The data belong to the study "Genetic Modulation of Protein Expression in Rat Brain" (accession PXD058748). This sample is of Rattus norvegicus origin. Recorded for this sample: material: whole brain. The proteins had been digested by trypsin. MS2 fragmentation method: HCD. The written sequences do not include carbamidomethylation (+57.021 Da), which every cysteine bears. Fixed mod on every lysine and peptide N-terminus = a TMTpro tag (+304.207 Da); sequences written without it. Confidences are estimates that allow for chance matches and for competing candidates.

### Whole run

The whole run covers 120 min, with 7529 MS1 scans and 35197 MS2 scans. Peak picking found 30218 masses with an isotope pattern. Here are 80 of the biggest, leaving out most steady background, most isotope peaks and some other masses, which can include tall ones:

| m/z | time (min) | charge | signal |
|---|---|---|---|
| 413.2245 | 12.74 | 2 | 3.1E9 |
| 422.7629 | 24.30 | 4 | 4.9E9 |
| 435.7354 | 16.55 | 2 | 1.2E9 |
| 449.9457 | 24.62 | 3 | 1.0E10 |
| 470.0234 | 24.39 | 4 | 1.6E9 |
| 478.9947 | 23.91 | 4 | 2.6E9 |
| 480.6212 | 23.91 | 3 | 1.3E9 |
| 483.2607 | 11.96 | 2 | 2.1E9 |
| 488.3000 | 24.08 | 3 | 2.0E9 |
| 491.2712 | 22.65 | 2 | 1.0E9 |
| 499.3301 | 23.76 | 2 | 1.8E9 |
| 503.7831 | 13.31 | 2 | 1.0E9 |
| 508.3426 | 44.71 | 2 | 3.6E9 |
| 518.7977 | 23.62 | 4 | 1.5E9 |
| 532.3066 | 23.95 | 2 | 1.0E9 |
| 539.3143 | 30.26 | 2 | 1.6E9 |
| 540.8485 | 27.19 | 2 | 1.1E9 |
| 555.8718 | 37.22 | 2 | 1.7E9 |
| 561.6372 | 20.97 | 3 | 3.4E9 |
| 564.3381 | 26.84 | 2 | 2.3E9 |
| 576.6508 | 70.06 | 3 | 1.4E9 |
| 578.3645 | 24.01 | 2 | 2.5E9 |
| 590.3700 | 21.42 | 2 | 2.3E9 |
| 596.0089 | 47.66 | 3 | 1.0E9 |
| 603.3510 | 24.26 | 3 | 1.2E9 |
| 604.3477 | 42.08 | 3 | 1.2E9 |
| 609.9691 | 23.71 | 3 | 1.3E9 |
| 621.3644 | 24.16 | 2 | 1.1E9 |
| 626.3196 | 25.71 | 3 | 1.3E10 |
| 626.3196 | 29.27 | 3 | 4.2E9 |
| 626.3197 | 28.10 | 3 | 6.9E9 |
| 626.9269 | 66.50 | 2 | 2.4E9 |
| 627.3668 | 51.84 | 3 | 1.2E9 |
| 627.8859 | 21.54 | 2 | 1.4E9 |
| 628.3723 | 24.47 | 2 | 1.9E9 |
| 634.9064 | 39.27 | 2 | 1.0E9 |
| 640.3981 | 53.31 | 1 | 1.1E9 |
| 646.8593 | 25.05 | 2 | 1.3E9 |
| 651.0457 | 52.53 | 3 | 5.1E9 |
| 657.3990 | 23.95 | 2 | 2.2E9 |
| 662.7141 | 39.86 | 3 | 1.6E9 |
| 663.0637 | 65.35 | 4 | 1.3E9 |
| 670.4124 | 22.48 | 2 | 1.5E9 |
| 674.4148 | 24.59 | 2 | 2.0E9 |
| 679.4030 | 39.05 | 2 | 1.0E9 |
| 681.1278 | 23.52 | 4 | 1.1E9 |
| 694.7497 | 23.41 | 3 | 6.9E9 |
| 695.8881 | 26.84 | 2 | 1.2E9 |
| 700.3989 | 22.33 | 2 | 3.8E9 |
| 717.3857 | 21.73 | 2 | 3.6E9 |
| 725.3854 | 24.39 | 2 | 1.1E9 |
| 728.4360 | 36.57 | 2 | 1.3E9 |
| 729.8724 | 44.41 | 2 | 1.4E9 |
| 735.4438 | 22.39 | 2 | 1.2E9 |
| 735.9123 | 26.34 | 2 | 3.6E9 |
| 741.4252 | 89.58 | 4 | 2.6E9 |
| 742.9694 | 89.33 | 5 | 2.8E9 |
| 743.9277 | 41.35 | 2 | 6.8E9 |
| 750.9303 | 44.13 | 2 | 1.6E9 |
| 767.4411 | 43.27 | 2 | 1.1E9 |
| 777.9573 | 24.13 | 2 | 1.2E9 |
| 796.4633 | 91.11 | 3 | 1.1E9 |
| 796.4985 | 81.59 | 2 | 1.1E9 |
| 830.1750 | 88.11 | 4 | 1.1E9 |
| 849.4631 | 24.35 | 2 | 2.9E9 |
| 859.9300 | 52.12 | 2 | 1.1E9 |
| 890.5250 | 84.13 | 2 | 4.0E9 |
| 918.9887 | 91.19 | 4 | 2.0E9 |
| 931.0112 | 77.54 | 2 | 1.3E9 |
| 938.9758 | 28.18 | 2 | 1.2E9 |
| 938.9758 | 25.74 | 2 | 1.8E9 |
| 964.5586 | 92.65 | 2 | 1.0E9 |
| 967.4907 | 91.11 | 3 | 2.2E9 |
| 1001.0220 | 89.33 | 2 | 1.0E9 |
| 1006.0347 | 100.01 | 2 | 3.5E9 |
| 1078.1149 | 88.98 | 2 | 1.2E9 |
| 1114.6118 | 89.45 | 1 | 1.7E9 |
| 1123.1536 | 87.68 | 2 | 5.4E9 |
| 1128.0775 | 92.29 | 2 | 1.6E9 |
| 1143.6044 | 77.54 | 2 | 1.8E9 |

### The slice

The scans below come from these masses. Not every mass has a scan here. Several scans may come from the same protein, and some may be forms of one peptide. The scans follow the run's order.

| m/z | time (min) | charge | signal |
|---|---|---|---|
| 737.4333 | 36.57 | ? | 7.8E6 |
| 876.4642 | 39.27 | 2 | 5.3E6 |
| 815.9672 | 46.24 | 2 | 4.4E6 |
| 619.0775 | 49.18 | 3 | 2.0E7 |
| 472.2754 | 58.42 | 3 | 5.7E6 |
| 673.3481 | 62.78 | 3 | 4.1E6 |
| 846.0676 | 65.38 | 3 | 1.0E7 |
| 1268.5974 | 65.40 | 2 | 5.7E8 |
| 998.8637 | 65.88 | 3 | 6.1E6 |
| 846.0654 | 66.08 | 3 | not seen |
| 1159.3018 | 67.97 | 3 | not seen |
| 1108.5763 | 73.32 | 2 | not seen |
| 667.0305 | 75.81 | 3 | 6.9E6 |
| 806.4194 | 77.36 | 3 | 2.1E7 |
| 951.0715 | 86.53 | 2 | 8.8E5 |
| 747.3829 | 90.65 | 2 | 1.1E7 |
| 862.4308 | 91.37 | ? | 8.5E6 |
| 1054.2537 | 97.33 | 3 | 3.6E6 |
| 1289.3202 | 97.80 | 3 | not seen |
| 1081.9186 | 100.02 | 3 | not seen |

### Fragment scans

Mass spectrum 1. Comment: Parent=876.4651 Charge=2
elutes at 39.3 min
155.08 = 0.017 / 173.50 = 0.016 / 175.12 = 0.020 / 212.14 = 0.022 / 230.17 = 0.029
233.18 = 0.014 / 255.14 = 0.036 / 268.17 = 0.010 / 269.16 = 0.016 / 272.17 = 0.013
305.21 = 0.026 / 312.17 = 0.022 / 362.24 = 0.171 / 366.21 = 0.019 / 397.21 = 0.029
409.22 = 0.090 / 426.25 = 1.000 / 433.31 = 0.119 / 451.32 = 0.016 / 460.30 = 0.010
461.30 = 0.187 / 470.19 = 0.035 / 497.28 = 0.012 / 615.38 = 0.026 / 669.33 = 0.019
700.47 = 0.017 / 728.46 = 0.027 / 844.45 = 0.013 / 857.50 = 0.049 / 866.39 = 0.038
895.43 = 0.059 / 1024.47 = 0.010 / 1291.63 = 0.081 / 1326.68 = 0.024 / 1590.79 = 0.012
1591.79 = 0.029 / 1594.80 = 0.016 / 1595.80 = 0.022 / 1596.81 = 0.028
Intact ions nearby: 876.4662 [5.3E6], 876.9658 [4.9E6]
Annotation: 175.12 (y1), 272.17 (y2), 426.25 (y4), 669.33 (y6), 895.43 (y8), 1024.47 (y9), 1291.63 (y12), 362.24 (b1), 461.30 (b2), 615.38 (b4), 728.46 (b5), 857.50 (b6), 1326.68 (b10), 255.14 (y2-NH3), 312.17 (y3-NH3), 409.22 (y4-NH3), 433.31 (a2), 700.47 (a5), 155.08 (int(PG)), 268.17 (int(PGI)), 397.21 (int(PGIE)), 470.19 (int(PEQD)), 305.21 (whole tag)
Best hit: GVPGIEPEQDPGPR (99%)
Protein: Biogenesis of lysosome-related organelles complex 1 subunit 3 (Bloc1s3, D4A3V6)

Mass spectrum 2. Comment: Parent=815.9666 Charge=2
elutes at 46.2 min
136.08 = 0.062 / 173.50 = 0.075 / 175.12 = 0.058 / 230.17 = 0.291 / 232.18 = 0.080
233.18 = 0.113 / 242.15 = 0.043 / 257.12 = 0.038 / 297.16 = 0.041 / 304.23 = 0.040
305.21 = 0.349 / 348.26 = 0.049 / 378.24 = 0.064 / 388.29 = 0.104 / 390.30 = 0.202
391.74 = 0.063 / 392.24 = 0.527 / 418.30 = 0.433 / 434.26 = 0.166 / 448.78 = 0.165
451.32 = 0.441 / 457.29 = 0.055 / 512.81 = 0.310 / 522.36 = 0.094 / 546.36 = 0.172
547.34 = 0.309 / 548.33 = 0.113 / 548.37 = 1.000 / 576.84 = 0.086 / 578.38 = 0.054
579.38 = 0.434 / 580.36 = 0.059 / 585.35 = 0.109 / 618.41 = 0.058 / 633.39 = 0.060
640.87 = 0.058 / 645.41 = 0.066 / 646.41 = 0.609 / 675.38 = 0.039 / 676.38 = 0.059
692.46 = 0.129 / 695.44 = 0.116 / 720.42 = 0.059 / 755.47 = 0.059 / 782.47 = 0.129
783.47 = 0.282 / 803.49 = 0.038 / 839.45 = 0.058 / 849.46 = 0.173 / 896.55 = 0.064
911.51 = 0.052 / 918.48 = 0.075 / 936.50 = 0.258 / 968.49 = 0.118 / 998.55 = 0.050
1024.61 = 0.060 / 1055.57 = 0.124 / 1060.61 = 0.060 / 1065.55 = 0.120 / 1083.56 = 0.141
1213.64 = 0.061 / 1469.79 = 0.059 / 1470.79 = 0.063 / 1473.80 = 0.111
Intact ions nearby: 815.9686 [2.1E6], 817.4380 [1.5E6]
Annotation: 451.32 (y1), 548.37 (y2), 695.44 (y3), 782.47 (y4), 391.74 (y4^2), 911.51 (y5), 998.55 (y6), 1213.64 (y8), 418.30 (b1), 546.36 (b2), 633.39 (b3), 720.42 (b4), 849.46 (b5), 936.50 (b6), 1083.56 (b7), 918.48 (b6-H2O), 1065.55 (b7-H2O), 390.30 (a1), 1055.57 (a7), 305.21 (whole tag)
Best hit: IQSSESFPK (99%)
Protein: Triple functional domain protein (Trio, F1M0Z1)

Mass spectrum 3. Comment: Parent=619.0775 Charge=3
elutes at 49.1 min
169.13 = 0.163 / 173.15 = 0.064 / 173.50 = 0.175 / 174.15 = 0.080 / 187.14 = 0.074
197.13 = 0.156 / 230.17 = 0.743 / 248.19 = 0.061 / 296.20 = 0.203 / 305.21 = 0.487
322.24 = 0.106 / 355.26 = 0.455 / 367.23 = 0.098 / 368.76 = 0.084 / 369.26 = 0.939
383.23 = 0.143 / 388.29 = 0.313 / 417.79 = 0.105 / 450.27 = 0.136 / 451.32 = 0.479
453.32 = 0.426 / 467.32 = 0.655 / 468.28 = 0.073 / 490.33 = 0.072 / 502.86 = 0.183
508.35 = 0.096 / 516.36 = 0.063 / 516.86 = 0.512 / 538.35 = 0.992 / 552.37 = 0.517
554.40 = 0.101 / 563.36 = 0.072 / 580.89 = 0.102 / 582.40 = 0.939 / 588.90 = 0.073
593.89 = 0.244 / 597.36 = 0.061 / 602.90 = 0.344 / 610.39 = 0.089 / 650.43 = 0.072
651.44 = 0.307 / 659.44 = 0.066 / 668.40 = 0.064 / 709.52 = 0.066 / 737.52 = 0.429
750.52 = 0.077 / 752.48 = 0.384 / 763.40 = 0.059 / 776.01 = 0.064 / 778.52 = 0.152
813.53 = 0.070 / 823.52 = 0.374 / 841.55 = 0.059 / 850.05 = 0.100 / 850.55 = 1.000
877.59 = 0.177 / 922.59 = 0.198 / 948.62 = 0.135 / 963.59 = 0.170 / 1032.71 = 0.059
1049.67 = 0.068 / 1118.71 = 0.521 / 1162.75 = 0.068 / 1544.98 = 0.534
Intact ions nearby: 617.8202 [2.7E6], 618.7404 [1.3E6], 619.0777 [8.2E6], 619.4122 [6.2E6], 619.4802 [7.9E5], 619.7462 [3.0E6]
Annotation: 451.32 (y1), 538.35 (y2), 651.44 (y3), 752.48 (y4), 823.52 (y5), 922.59 (y6), 1118.71 (y8), 737.52 (b1), 369.26 (b1^2), 417.79 (b2^2), 467.32 (b3^2), 1032.71 (b4), 516.86 (b4^2), 552.37 (b5^2), 602.90 (b6^2), 659.44 (b7^2), 593.89 (b6-H2O^2), 650.43 (b7-H2O^2), 709.52 (a1), 169.13 (int(PV-CO)), 197.13 (int(PV)), 296.20 (int(PVV)), 367.23 (int(PVVA)), 468.28 (int(PVVAT)), 305.21 (whole tag)
Best hit: KPVVATISK (99%)
Protein: Solute carrier family 7 member 11 (Slc7a11, A0ABK0LY33)

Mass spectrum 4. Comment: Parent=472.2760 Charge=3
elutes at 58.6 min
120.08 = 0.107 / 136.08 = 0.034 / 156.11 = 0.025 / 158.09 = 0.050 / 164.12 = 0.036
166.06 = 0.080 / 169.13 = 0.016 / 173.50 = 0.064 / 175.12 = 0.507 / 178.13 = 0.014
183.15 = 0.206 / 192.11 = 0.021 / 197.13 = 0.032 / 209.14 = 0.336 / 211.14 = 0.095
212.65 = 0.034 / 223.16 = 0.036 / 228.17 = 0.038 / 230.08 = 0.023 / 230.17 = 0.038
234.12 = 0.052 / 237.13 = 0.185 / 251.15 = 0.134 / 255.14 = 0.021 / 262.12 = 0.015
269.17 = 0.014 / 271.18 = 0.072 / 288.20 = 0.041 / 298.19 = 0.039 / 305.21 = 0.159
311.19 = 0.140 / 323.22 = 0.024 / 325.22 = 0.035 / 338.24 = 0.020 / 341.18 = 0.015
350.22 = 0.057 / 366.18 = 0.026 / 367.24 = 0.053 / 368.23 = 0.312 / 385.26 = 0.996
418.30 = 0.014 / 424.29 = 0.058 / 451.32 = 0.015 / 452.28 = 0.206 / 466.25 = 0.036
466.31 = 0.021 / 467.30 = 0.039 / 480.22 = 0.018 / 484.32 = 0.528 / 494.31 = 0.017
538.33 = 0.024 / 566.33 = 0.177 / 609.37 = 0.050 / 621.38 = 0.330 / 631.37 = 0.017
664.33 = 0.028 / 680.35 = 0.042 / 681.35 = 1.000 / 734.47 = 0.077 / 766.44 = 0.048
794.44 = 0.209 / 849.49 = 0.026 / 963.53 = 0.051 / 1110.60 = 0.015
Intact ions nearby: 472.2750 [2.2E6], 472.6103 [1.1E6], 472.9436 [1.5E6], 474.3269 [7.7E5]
Annotation: 175.12 (y1), 288.20 (y2), 385.26 (y3), 484.32 (y4), 621.38 (y5), 311.19 (y5^2), 734.47 (y6), 849.49 (y7), 963.53 (y8), 452.28 (b1), 566.33 (b2), 681.35 (b3), 794.44 (b4), 466.25 (b5^2), 158.09 (y1-NH3), 271.18 (y2-NH3), 367.24 (y3-H2O), 368.23 (y3-NH3), 466.31 (y4-H2O), 467.30 (y4-NH3), 664.33 (b3-NH3), 424.29 (a1), 538.33 (a2), 766.44 (a4), 169.13 (int(VP-CO)), 183.15 (int(PI-CO)), 197.13 (int(VP)), 209.14 (int(HV-CO)), 211.14 (int(PI)), 223.16 (int(IH-CO)), 230.08 (int(ND)), 237.13 (int(HV)), 251.15 (int(IH)), 350.22 (int(IHV)), 366.18 (int(DIH)), 480.22 (int(NDIH)), 120.08 (immonium F), 305.21 (whole tag)
Best hit: FNDIHVPIR (99%)
Protein: Sister chromatid cohesion protein PDS5 homolog B (Pds5b, Q6TRW4)

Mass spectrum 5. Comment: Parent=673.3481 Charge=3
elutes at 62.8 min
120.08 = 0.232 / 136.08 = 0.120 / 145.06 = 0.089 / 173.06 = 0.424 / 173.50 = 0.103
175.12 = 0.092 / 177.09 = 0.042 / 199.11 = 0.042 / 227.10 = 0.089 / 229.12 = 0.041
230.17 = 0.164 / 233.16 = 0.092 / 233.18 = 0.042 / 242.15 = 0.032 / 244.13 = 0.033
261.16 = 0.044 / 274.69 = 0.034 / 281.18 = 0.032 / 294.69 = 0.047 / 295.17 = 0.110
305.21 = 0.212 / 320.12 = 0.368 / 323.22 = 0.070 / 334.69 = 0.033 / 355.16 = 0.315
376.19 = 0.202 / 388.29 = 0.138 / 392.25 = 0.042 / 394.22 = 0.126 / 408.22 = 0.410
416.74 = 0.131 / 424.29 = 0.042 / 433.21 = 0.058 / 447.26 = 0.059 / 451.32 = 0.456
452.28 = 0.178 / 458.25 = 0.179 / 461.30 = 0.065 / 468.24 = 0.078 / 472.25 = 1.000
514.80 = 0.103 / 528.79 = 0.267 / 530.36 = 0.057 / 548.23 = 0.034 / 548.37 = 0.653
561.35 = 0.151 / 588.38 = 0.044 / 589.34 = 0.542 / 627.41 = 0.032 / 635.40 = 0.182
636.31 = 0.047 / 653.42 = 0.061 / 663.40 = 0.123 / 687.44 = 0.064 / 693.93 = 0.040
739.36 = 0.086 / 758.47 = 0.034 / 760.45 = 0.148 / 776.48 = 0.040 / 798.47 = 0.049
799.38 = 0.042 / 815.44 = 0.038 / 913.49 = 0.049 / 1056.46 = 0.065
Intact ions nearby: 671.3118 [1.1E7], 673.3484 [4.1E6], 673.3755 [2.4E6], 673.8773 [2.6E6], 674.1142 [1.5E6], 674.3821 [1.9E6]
Annotation: 451.32 (y1), 588.38 (y2), 294.69 (y2^2), 392.25 (b1), 739.36 (b4), 1056.46 (b7), 416.74 (y4-NH3^2), 120.08 (immonium F), 305.21 (whole tag)
Best hit: SSMEMEGIFNHK (90%)
Protein: Triple functional domain protein (Trio, F1M0Z1)

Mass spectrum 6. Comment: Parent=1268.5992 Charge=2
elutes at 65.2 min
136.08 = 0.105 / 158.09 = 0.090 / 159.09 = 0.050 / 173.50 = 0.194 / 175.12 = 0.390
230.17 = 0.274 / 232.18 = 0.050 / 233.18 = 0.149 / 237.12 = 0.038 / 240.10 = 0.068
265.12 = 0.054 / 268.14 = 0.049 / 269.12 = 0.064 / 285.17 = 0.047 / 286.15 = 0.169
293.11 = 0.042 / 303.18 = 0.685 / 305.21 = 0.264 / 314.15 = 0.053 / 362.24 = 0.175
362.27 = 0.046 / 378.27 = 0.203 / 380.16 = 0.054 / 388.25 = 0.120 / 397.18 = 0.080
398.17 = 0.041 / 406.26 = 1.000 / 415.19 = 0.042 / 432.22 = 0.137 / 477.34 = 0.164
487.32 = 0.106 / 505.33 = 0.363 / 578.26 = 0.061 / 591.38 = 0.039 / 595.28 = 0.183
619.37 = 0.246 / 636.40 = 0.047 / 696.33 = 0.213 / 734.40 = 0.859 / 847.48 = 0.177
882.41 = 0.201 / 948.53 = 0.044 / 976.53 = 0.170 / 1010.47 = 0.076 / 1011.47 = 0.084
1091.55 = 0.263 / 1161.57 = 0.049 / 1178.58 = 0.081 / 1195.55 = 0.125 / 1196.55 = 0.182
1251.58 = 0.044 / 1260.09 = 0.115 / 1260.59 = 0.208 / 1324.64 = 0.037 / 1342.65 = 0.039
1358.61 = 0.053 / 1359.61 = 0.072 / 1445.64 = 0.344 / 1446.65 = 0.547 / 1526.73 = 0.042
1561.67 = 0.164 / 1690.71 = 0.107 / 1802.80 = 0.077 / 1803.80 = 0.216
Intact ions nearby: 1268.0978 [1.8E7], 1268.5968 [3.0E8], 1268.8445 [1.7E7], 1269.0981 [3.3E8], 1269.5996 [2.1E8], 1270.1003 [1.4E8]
Annotation: 175.12 (y1), 303.18 (y2), 432.22 (y3), 595.28 (y4), 696.33 (y5), 882.41 (y6), 1010.47 (y7), 1195.55 (y9), 1358.61 (y10), 1445.64 (y11), 1802.80 (y14), 406.26 (b1), 505.33 (b2), 619.37 (b3), 734.40 (b4), 847.48 (b5), 976.53 (b6), 1091.55 (b7), 1178.58 (b8), 1526.73 (b11), 158.09 (y1-NH3), 285.17 (y2-H2O), 286.15 (y2-NH3), 415.19 (y3-NH3), 578.26 (y4-NH3), 487.32 (b2-H2O), 378.27 (a1), 477.34 (a2), 591.38 (a3), 948.53 (a6), 1260.09 (precursor-NH3^2), 237.12 (int(TY-CO)), 265.12 (int(TY)), 293.11 (int(YE)), 314.15 (int(GQQ)), 136.08 (immonium Y), 159.09 (immonium W), 305.21 (whole tag), 1011.47 (y7 M+1), 1196.55 (y9 M+1), 1260.59 (precursor-NH3^2 M+1), 1359.61 (y10 M+1), 1446.65 (y11 M+1)
Best hit: TVNDLEDSYGQQWTYEQR (99%)
Protein: Sodium/potassium-transporting ATPase subunit alpha-3 (Atp1a3, P06687)

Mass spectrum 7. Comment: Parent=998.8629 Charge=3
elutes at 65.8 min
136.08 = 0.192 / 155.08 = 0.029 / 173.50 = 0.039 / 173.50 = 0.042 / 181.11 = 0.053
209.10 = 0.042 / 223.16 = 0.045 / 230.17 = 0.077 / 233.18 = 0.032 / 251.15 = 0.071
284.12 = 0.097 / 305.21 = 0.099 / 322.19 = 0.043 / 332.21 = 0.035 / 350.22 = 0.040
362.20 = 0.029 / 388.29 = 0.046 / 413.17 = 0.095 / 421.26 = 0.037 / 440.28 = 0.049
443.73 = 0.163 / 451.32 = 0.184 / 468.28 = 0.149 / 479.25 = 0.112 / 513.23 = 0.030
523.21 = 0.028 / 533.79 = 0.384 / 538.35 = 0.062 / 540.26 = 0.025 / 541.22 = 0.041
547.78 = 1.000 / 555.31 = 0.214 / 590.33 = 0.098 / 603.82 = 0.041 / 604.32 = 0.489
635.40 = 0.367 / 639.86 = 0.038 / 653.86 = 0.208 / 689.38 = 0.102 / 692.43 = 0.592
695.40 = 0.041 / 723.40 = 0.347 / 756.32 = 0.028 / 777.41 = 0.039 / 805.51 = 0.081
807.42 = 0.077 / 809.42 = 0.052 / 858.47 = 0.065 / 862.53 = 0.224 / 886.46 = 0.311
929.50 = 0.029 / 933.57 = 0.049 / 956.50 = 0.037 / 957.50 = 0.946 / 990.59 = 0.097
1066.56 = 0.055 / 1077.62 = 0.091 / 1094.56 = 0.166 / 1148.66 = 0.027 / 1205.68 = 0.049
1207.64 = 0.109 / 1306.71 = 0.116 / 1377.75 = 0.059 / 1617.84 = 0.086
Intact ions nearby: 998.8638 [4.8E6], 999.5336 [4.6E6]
Annotation: 451.32 (y1), 538.35 (y2), 635.40 (y3), 692.43 (y4), 805.51 (y5), 862.53 (y6), 933.57 (y7), 990.59 (y8), 1077.62 (y9), 1148.66 (y10), 1205.68 (y11), 1617.84 (y15), 809.42 (y15^2), 468.28 (b1), 555.31 (b2), 723.40 (b4), 886.46 (b5), 957.50 (b6), 1094.56 (b7), 547.78 (b7^2), 1207.64 (b8), 604.32 (b8^2), 1306.71 (b9), 653.86 (b9^2), 1377.75 (b10), 689.38 (b10^2), 440.28 (a1), 695.40 (a4), 858.47 (a5), 929.50 (a6), 1066.56 (a7), 155.08 (int(PG)), 181.11 (int(AH-CO)), 209.10 (int(AH)), 223.16 (int(HL-CO)), 251.15 (int(HL)), 284.12 (int(PGE)), 322.19 (int(AHL)), 350.22 (int(HLV)), 413.17 (int(PGEE)), 421.26 (int(AHLV)), 540.26 (int(PAYAH)), 541.22 (int(PGEEGA)), 136.08 (immonium Y), 305.21 (whole tag)
Best hit: YSPAYAHLVAPGEEGASGAGLGPSK (99%)
Protein: Peroxisomal targeting signal 1 receptor (Pex5, Q2M2R8)

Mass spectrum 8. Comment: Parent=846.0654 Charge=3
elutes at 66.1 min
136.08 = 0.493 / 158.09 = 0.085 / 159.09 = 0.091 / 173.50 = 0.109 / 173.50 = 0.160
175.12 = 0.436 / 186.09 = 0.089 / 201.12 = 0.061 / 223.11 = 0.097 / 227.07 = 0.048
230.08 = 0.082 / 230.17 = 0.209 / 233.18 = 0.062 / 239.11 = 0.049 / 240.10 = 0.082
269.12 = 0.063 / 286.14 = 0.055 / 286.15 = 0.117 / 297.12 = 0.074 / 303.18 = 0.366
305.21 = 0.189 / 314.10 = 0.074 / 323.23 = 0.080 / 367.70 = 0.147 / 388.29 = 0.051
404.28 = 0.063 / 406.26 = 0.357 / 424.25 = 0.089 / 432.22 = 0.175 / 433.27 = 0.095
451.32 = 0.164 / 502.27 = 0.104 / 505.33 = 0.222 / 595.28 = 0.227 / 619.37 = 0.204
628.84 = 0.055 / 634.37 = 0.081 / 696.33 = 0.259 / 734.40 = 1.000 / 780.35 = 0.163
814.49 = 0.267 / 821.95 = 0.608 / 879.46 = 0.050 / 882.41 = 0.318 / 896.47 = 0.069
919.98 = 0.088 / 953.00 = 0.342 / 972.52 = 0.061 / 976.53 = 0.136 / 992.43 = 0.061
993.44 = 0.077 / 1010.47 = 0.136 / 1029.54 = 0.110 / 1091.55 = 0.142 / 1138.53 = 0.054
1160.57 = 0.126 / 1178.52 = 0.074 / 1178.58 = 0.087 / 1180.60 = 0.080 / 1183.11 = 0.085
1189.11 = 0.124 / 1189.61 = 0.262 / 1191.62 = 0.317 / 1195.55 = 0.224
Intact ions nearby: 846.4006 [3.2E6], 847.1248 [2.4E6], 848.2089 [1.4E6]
Same neutral mass as scan 6, in a different charge state. The peaks in common include that scan's y1, y2, y3, y4, y5, y6, y7 and y9.
Annotation: 175.12 (y1), 303.18 (y2), 432.22 (y3), 595.28 (y4), 696.33 (y5), 882.41 (y6), 1010.47 (y7), 1138.53 (y8), 1195.55 (y9), 406.26 (b1), 505.33 (b2), 619.37 (b3), 734.40 (b4), 976.53 (b6), 1091.55 (b7), 1178.58 (b8), 158.09 (y1-NH3), 286.15 (y2-NH3), 993.44 (y7-NH3), 1178.52 (y9-NH3), 1160.57 (b8-H2O), 186.09 (int(GQ)), 230.08 (int(ND)), 136.08 (immonium Y), 159.09 (immonium W), 305.21 (whole tag)
Best hit: TVNDLEDSYGQQWTYEQR (99%)
Protein: Sodium/potassium-transporting ATPase subunit alpha-3 (Atp1a3, P06687)

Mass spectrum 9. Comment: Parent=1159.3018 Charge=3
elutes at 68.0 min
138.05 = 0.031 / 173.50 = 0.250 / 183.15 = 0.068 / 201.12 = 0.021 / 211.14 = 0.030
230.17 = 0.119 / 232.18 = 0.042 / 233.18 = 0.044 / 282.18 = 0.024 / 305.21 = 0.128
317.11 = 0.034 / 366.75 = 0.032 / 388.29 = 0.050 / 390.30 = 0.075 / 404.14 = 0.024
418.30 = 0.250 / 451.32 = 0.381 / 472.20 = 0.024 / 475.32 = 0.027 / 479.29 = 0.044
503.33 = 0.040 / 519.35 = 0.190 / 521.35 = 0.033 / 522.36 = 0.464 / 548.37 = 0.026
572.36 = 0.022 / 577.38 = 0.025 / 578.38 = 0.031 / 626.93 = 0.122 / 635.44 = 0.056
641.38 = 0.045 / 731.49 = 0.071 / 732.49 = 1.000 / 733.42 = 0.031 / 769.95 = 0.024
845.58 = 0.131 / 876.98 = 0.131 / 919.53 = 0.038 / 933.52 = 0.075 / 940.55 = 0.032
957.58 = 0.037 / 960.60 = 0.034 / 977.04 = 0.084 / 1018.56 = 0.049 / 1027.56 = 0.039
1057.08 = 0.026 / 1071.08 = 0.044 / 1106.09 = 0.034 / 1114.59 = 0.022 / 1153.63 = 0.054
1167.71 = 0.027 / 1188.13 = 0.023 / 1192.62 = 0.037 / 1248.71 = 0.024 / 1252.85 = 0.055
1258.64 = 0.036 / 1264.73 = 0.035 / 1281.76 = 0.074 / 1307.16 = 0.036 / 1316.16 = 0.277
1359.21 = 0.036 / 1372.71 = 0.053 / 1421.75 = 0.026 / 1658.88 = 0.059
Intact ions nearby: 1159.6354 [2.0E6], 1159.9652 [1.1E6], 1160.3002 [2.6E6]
Annotation: 451.32 (y1), 522.36 (y2), 635.44 (y3), 732.49 (y4), 366.75 (y4^2), 845.58 (y5), 960.60 (y6), 1248.71 (y9), 418.30 (b1), 519.35 (b2), 957.58 (b6), 479.29 (b6^2), 1167.71 (b8), 1281.76 (b9), 641.38 (b9^2), 733.42 (b11^2), 876.98 (b14^2), 933.52 (b15^2), 977.04 (b16^2), 1027.56 (b17^2), 1071.08 (b18^2), 1114.59 (b19^2), 1258.64 (b22^2), 1316.16 (b23^2), 1372.71 (b24^2), 1421.75 (y25-H2O^2), 940.55 (b6-NH3), 1264.73 (b9-NH3), 1018.56 (b17-H2O^2), 1106.09 (b19-NH3^2), 1192.62 (b21-H2O^2), 1307.16 (b23-H2O^2), 390.30 (a1), 1153.63 (precursor-NH3^3), 183.15 (int(PI-CO)), 201.12 (int(LS)), 211.14 (int(PI)), 282.18 (int(PIA)), 317.11 (int(SND)), 404.14 (int(SSND)), 472.20 (int(PSTGE)), 305.21 (whole tag)
Best hit: LTPANRPINPSTGELSTSSSSNDIPIAK (99%)
Protein: MCC regulator of WNT signaling pathway (Mcc, A0A0G2K6G7)

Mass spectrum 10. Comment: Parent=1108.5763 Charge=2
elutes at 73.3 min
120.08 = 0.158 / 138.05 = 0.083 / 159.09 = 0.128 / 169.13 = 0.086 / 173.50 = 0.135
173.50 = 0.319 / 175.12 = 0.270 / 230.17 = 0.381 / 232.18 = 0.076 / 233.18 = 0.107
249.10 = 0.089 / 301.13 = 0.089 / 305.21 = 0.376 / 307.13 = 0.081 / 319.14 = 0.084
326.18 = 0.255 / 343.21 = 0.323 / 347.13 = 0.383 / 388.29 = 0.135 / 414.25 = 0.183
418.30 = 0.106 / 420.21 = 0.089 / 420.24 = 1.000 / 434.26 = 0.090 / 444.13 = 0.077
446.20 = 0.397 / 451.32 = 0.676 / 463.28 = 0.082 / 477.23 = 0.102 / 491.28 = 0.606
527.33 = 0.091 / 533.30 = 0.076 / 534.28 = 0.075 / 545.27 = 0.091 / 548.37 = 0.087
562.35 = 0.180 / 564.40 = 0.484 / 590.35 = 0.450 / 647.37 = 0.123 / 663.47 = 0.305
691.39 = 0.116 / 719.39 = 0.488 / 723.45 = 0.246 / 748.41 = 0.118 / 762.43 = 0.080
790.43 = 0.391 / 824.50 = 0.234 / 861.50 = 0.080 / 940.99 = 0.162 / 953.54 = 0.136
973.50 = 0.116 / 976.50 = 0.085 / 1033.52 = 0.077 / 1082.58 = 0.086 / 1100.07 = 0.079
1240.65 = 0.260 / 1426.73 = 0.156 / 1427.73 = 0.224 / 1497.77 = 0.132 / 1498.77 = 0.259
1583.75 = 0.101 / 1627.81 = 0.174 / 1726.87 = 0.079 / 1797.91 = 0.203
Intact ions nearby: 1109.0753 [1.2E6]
Annotation: 175.12 (y1), 343.21 (y3), 414.25 (y4), 527.33 (y5), 723.45 (y7), 824.50 (y8), 953.54 (y9), 1082.58 (y10), 1240.65 (y12), 1426.73 (y13), 1497.77 (y14), 420.24 (b1), 491.28 (b2), 590.35 (b3), 719.39 (b4), 790.43 (b5), 976.50 (b6), 1033.52 (b7), 326.18 (y3-NH3), 463.28 (a2), 562.35 (a3), 691.39 (a4), 762.43 (a5), 1100.07 (precursor-NH3^2), 159.09 (immonium W), 305.21 (whole tag), 1427.73 (y13 M+1)
Best hit: DAVEAWGTEETPVLAPAR (99%)
Protein: Biogenesis of lysosome-related organelles complex 1 subunit 3 (Bloc1s3, D4A3V6)

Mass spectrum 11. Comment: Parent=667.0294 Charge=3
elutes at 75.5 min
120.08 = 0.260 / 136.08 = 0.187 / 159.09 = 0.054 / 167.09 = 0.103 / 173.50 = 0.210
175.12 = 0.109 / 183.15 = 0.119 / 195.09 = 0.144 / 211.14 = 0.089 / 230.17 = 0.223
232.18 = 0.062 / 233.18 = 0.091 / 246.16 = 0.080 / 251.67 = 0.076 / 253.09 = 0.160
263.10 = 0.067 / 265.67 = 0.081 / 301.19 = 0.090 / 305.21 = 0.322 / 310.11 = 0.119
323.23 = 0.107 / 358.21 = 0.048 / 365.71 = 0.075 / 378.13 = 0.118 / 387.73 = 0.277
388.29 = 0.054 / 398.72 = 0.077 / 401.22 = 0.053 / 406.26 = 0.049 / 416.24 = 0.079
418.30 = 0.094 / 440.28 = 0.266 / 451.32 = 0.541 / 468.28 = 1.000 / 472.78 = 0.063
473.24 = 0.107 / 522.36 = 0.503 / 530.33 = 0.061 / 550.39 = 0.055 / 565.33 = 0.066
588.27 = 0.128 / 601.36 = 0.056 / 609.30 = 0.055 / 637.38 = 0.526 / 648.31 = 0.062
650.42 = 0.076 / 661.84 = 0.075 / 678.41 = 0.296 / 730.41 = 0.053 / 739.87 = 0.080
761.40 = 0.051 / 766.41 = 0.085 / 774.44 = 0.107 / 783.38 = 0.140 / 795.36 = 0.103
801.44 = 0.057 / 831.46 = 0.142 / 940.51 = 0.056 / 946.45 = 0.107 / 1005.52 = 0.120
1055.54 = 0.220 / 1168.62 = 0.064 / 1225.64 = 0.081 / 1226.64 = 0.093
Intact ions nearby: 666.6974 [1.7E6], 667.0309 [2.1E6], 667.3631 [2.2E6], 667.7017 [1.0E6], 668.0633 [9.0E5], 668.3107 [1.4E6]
Annotation: 451.32 (y1), 522.36 (y2), 637.38 (y3), 774.44 (y4), 387.73 (y4^2), 831.46 (y5), 416.24 (y5^2), 472.78 (y6^2), 766.41 (y11^2), 468.28 (b1), 565.33 (b2), 678.41 (b3), 940.51 (b5), 1055.54 (b6), 1168.62 (b7), 1225.64 (b8), 440.28 (a1), 650.42 (a3), 167.09 (int(GH-CO)), 183.15 (int(PI-CO)), 195.09 (int(GH)), 211.14 (int(PI)), 253.09 (int(HD)), 263.10 (int(FD)), 310.11 (int(GHD)), 358.21 (int(PIF)), 378.13 (int(FDD)), 473.24 (int(PIFD)), 588.27 (int(PIFDD)), 120.08 (immonium F), 136.08 (immonium Y), 305.21 (whole tag), 1226.64 (b8 M+1)
Best hit: YPIFDDLGHDAK (99%)
Protein: Neuronal tyrosine-phosphorylated phosphoinositide-3-kinase adaptor 2 (Nyap2, A0A8I5ZK71)

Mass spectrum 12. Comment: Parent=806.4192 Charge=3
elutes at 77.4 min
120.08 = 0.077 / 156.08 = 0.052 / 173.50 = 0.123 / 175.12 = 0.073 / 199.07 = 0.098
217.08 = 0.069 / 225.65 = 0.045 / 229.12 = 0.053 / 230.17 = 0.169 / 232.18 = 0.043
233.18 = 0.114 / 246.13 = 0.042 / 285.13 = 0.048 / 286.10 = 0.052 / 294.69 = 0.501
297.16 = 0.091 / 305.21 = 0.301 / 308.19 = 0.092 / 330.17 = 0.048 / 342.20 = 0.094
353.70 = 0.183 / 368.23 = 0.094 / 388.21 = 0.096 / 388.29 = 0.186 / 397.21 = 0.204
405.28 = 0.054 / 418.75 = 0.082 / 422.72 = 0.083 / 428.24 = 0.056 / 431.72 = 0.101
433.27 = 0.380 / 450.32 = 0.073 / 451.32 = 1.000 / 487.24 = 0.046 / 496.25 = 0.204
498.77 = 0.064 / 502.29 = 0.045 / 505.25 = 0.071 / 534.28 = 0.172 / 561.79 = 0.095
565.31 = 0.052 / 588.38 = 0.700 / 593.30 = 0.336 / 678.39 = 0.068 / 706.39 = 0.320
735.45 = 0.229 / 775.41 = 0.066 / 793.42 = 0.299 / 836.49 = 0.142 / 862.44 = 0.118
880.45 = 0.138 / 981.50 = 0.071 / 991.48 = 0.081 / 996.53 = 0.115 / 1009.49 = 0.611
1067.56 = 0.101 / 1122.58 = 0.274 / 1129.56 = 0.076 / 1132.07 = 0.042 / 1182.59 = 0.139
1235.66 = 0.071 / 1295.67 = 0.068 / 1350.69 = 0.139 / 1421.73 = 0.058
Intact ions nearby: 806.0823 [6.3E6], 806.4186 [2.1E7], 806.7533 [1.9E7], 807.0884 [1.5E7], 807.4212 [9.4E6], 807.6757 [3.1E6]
Annotation: 451.32 (y1), 588.38 (y2), 294.69 (y2^2), 735.45 (y3), 368.23 (y3^2), 836.49 (y4), 418.75 (y4^2), 996.53 (y5), 498.77 (y5^2), 1067.56 (y6), 534.28 (y6^2), 1182.59 (y7), 1295.67 (y8), 433.27 (b1), 593.30 (b2), 706.39 (b3), 793.42 (b4), 880.45 (b5), 1009.49 (b6), 1122.58 (b7), 1235.66 (b8), 1350.69 (b9), 1421.73 (b10), 775.41 (b4-H2O), 862.44 (b5-H2O), 991.48 (b6-H2O), 405.28 (a1), 565.31 (a2), 678.39 (a3), 981.50 (a6), 199.07 (int(SE-H2O)), 217.08 (int(SE)), 229.12 (int(LD)), 285.13 (int(FH)), 330.17 (int(SEL)), 342.20 (int(LLD)), 120.08 (immonium F), 305.21 (whole tag)
Best hit: QCLSSELLDACTFHK (99%)
Protein: Inhibitor of carbonic anhydrase (Inhca, A0ABK0LXQ3)

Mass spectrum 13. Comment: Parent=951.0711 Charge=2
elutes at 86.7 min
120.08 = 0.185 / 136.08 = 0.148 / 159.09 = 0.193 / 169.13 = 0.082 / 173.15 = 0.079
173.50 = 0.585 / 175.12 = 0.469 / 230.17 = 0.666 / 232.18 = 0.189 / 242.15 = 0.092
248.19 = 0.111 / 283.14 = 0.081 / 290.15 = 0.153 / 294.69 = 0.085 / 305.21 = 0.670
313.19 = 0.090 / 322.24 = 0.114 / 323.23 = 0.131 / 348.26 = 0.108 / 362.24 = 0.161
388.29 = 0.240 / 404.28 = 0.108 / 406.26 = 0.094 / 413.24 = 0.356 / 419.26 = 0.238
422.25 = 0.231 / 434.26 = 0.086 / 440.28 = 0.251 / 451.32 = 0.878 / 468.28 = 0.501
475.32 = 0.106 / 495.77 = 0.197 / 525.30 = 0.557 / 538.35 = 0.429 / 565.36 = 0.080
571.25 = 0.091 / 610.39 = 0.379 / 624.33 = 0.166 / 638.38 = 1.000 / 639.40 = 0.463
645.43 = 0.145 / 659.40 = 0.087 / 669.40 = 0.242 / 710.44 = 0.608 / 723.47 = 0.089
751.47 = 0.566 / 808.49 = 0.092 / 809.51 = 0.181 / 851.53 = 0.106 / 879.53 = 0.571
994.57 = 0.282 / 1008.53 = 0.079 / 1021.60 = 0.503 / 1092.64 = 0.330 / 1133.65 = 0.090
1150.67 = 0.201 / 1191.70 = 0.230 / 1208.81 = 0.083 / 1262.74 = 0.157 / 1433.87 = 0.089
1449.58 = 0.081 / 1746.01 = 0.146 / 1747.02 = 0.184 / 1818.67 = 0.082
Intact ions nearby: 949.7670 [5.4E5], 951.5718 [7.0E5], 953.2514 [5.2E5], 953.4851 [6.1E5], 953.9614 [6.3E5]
Annotation: 451.32 (y1), 538.35 (y2), 639.40 (y3), 710.44 (y4), 809.51 (y5), 1150.67 (y9), 1433.87 (y12), 468.28 (b1), 525.30 (b2), 638.38 (b3), 751.47 (b4), 879.53 (b5), 1021.60 (b7), 1092.64 (b8), 1191.70 (b9), 1262.74 (b10), 1133.65 (y9-NH3), 440.28 (a1), 610.39 (a3), 723.47 (a4), 851.53 (a5), 242.15 (int(IQ)), 313.19 (int(IQA)), 136.08 (immonium Y), 305.21 (whole tag)
Best hit: YGLIQAAAVATSK (99%)
Protein: Plexin-B1 (Plxnb1, D3ZDX5)

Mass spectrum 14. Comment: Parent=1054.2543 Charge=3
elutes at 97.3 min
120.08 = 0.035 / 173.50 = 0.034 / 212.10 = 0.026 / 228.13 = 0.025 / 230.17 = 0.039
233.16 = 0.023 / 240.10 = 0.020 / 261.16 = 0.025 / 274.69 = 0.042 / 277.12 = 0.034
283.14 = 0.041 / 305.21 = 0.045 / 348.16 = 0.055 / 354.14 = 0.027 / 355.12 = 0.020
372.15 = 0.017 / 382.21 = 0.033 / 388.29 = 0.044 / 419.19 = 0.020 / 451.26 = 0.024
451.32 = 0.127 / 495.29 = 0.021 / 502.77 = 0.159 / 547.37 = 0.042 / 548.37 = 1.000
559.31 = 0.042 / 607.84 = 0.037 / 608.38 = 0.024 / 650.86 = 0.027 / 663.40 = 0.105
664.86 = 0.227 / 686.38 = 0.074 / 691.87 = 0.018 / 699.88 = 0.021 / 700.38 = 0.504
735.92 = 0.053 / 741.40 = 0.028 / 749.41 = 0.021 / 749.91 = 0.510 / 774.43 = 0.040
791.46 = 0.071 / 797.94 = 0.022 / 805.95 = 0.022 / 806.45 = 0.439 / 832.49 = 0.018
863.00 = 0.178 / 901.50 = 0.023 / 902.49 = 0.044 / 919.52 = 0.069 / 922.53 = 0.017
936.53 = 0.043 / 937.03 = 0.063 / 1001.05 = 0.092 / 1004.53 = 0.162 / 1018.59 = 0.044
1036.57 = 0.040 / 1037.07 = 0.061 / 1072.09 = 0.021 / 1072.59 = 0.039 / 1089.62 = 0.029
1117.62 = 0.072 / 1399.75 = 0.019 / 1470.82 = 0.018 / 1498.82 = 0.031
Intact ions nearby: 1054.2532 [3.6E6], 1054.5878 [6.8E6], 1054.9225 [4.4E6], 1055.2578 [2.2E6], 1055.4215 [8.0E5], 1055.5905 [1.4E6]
Annotation: 451.32 (y1), 548.37 (y2), 274.69 (y2^2), 663.40 (y3), 791.46 (y4), 919.52 (y5), 1018.59 (y6), 1089.62 (y7), 832.49 (b4), 1004.53 (b6), 502.77 (b6^2), 1117.62 (b7), 559.31 (b7^2), 607.84 (b8^2), 664.86 (b9^2), 1399.75 (b10), 700.38 (b10^2), 1498.82 (b11), 749.91 (b11^2), 806.45 (b12^2), 863.00 (b13^2), 936.53 (b14^2), 1001.05 (b15^2), 1036.57 (b16^2), 1072.09 (b17^2), 774.43 (y4-NH3), 901.50 (y5-H2O), 902.49 (y5-NH3), 451.26 (y5-H2O^2), 1072.59 (y7-NH3), 691.87 (b10-NH3^2), 741.40 (b11-NH3^2), 797.94 (b12-NH3^2), 1470.82 (a11), 212.10 (int(PN)), 228.13 (int(VQ)), 233.16 (int(LF-CO)), 261.16 (int(LF)), 277.12 (int(FE)), 283.14 (int(PNA)), 348.16 (int(FEA)), 372.15 (int(QQD)), 382.21 (int(PNAV)), 419.19 (int(FEAA)), 495.29 (int(PNAVL)), 608.38 (int(PNAVLL)), 120.08 (immonium F), 305.21 (whole tag), 937.03 (b14^2 M+1), 1037.07 (b16^2 M+1)
Best hit: RLEEGDLPNAVLLFEAAVQQDPK (99%)
Protein: Peroxisomal targeting signal 1 receptor (Pex5, Q2M2R8)

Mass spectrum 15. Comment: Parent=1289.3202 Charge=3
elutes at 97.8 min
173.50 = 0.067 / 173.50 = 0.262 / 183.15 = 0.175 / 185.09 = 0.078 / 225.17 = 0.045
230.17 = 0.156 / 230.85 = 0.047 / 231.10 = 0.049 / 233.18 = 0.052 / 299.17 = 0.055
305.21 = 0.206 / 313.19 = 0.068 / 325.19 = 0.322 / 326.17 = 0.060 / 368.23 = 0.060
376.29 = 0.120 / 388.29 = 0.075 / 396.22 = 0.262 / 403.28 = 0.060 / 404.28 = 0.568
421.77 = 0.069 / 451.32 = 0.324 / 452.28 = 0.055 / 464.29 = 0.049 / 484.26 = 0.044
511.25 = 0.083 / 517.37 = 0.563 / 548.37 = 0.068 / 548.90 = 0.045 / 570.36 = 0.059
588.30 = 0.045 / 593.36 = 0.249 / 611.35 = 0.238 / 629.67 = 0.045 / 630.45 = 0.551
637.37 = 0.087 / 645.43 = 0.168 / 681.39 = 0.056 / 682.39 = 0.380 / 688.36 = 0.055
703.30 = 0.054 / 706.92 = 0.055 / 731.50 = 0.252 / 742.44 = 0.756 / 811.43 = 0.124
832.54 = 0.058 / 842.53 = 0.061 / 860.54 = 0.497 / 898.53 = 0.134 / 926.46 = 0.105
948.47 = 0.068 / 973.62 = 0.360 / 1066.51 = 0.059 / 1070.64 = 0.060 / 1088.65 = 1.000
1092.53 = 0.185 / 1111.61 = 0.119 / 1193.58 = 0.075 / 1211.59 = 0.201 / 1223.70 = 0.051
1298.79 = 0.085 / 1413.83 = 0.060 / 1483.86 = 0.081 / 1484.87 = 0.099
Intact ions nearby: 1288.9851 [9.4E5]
Annotation: 451.32 (y1), 611.35 (y2), 682.39 (y3), 811.43 (y4), 926.46 (y5), 404.28 (b1), 517.37 (b2), 630.45 (b3), 731.50 (b4), 860.54 (b5), 973.62 (b6), 1088.65 (b7), 1298.79 (b9), 1483.86 (b11), 1211.59 (y8-CH4SO), 842.53 (b5-H2O), 1070.64 (b7-H2O), 376.29 (a1), 832.54 (a5), 231.10 (int(TE)), 299.17 (int(INA)), 313.19 (int(ALQ)), 325.19 (int(PIN)), 326.17 (int(IDP)), 396.22 (int(PINA)), 637.37 (int(PINALQ)), 305.21 (whole tag), 1484.87 (b11 M+1)
Best hit: VIITEIDPINALQAAM[Oxidation]EGYEVTTM[Oxidation]DEACK (99%)
Protein: Adenosylhomocysteinase (Ahcy, P10760)

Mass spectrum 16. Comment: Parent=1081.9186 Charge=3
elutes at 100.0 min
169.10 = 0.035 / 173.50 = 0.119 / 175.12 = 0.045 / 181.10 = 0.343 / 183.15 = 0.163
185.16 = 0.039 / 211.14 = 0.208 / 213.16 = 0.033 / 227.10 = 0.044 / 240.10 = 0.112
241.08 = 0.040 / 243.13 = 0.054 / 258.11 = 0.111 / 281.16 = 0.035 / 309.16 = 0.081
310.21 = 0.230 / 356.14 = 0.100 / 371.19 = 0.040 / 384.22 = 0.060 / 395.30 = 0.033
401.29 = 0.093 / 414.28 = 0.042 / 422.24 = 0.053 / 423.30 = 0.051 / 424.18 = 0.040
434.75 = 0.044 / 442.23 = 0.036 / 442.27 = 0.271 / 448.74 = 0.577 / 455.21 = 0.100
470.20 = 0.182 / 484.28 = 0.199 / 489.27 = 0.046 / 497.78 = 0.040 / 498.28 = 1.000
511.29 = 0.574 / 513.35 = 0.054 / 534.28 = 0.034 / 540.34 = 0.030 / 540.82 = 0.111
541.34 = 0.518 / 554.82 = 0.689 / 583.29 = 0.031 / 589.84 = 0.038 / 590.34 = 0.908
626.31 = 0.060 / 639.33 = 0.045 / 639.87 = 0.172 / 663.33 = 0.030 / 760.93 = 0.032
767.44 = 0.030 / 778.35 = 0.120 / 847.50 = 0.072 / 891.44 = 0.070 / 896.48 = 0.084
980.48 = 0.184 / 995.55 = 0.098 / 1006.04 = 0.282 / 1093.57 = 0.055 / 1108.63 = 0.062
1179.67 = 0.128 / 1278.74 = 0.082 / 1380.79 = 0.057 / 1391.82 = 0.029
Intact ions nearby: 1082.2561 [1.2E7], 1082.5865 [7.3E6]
Annotation: 442.27 (b1), 541.34 (b2), 767.44 (b4), 384.22 (b4^2), 896.48 (b5), 448.74 (b5^2), 995.55 (b6), 498.28 (b6^2), 1108.63 (b7), 554.82 (b7^2), 1179.67 (b8), 590.34 (b8^2), 1278.74 (b9), 639.87 (b9^2), 1391.82 (b10), 760.93 (b11^2), 511.29 (y6-CH4SO), 626.31 (y7-CH4SO), 980.48 (y10-CH4SO), 1093.57 (y11-CH4SO), 489.27 (b6-H2O^2), 414.28 (a1), 513.35 (a2), 169.10 (int(PA)), 183.15 (int(PI-CO)), 185.16 (int(VL-CO)), 211.14 (int(PI)), 213.16 (int(VL)), 227.10 (int(PE)), 240.10 (int(EQ-H2O)), 243.13 (int(LE)), 258.11 (int(EQ)), 310.21 (int(PIV)), 356.14 (int(PEE)), 371.19 (int(LEQ)), 423.30 (int(PIVL)), 455.21 (int(VPEE)), 470.20 (int(PAWD)), 639.33 (int(PEEVLA))
Best hit: HVPEEVLAVLEQEPIVLPAWDPM[Oxidation]GALA (90%)
Protein: Bleomycin hydrolase (Blmh, P70645)

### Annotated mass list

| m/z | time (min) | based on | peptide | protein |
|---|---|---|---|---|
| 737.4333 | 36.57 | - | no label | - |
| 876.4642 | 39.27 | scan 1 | GVPGIEPEQDPGPR | Bloc1s3 |
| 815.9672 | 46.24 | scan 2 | IQSSESFPK | Trio |
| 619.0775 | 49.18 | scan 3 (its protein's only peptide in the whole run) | KPVVATISK | Slc7a11 (rests on one peptide) |
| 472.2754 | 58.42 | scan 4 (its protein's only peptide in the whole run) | FNDIHVPIR | Pds5b (rests on one peptide) |
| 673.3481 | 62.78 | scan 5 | SSMEMEGIFNHK | Trio |
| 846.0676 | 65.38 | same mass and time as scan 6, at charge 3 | TVNDLEDSYGQQWTYEQR | Atp1a3 |
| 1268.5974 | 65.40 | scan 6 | TVNDLEDSYGQQWTYEQR | Atp1a3 |
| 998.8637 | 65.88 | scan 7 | YSPAYAHLVAPGEEGASGAGLGPSK | Pex5 |
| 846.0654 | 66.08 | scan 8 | TVNDLEDSYGQQWTYEQR | Atp1a3 |
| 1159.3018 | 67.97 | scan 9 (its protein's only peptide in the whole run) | LTPANRPINPSTGELSTSSSSNDIPIAK | Mcc (rests on one peptide) |
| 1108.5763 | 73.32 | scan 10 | DAVEAWGTEETPVLAPAR | Bloc1s3 |
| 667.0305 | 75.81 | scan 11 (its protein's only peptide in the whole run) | YPIFDDLGHDAK | Nyap2 (rests on one peptide) |
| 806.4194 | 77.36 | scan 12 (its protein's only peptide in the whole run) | QCLSSELLDACTFHK | Inhca (rests on one peptide) |
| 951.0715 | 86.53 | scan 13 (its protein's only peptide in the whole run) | YGLIQAAAVATSK | Plxnb1 (rests on one peptide) |
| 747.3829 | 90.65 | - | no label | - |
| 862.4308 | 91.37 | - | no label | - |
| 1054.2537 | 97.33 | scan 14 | RLEEGDLPNAVLLFEAAVQQDPK | Pex5 |
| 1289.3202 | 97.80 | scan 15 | VIITEIDPINALQAAM[Oxidation]EGYEVTTM[Oxidation]DEACK | Ahcy |
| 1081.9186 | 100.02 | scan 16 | HVPEEVLAVLEQEPIVLPAWDPM[Oxidation]GALA | Blmh |

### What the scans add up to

- Scans 1 and 10: 2 peptides of Biogenesis of lysosome-related organelles complex 1 subunit 3 (Bloc1s3, D4A3V6). These scans cover residues 113-130 and 212-225 of its 226 residues.
- Scans 2 and 5: 2 peptides of Triple functional domain protein (Trio, F1M0Z1). These scans cover residues 286-294 and 1723-1734 of its 3100 residues.
- Scans 7 and 14: 2 peptides of Peroxisomal targeting signal 1 receptor (Pex5, Q2M2R8). These scans cover residues 346-368 and 433-457 of its 640 residues.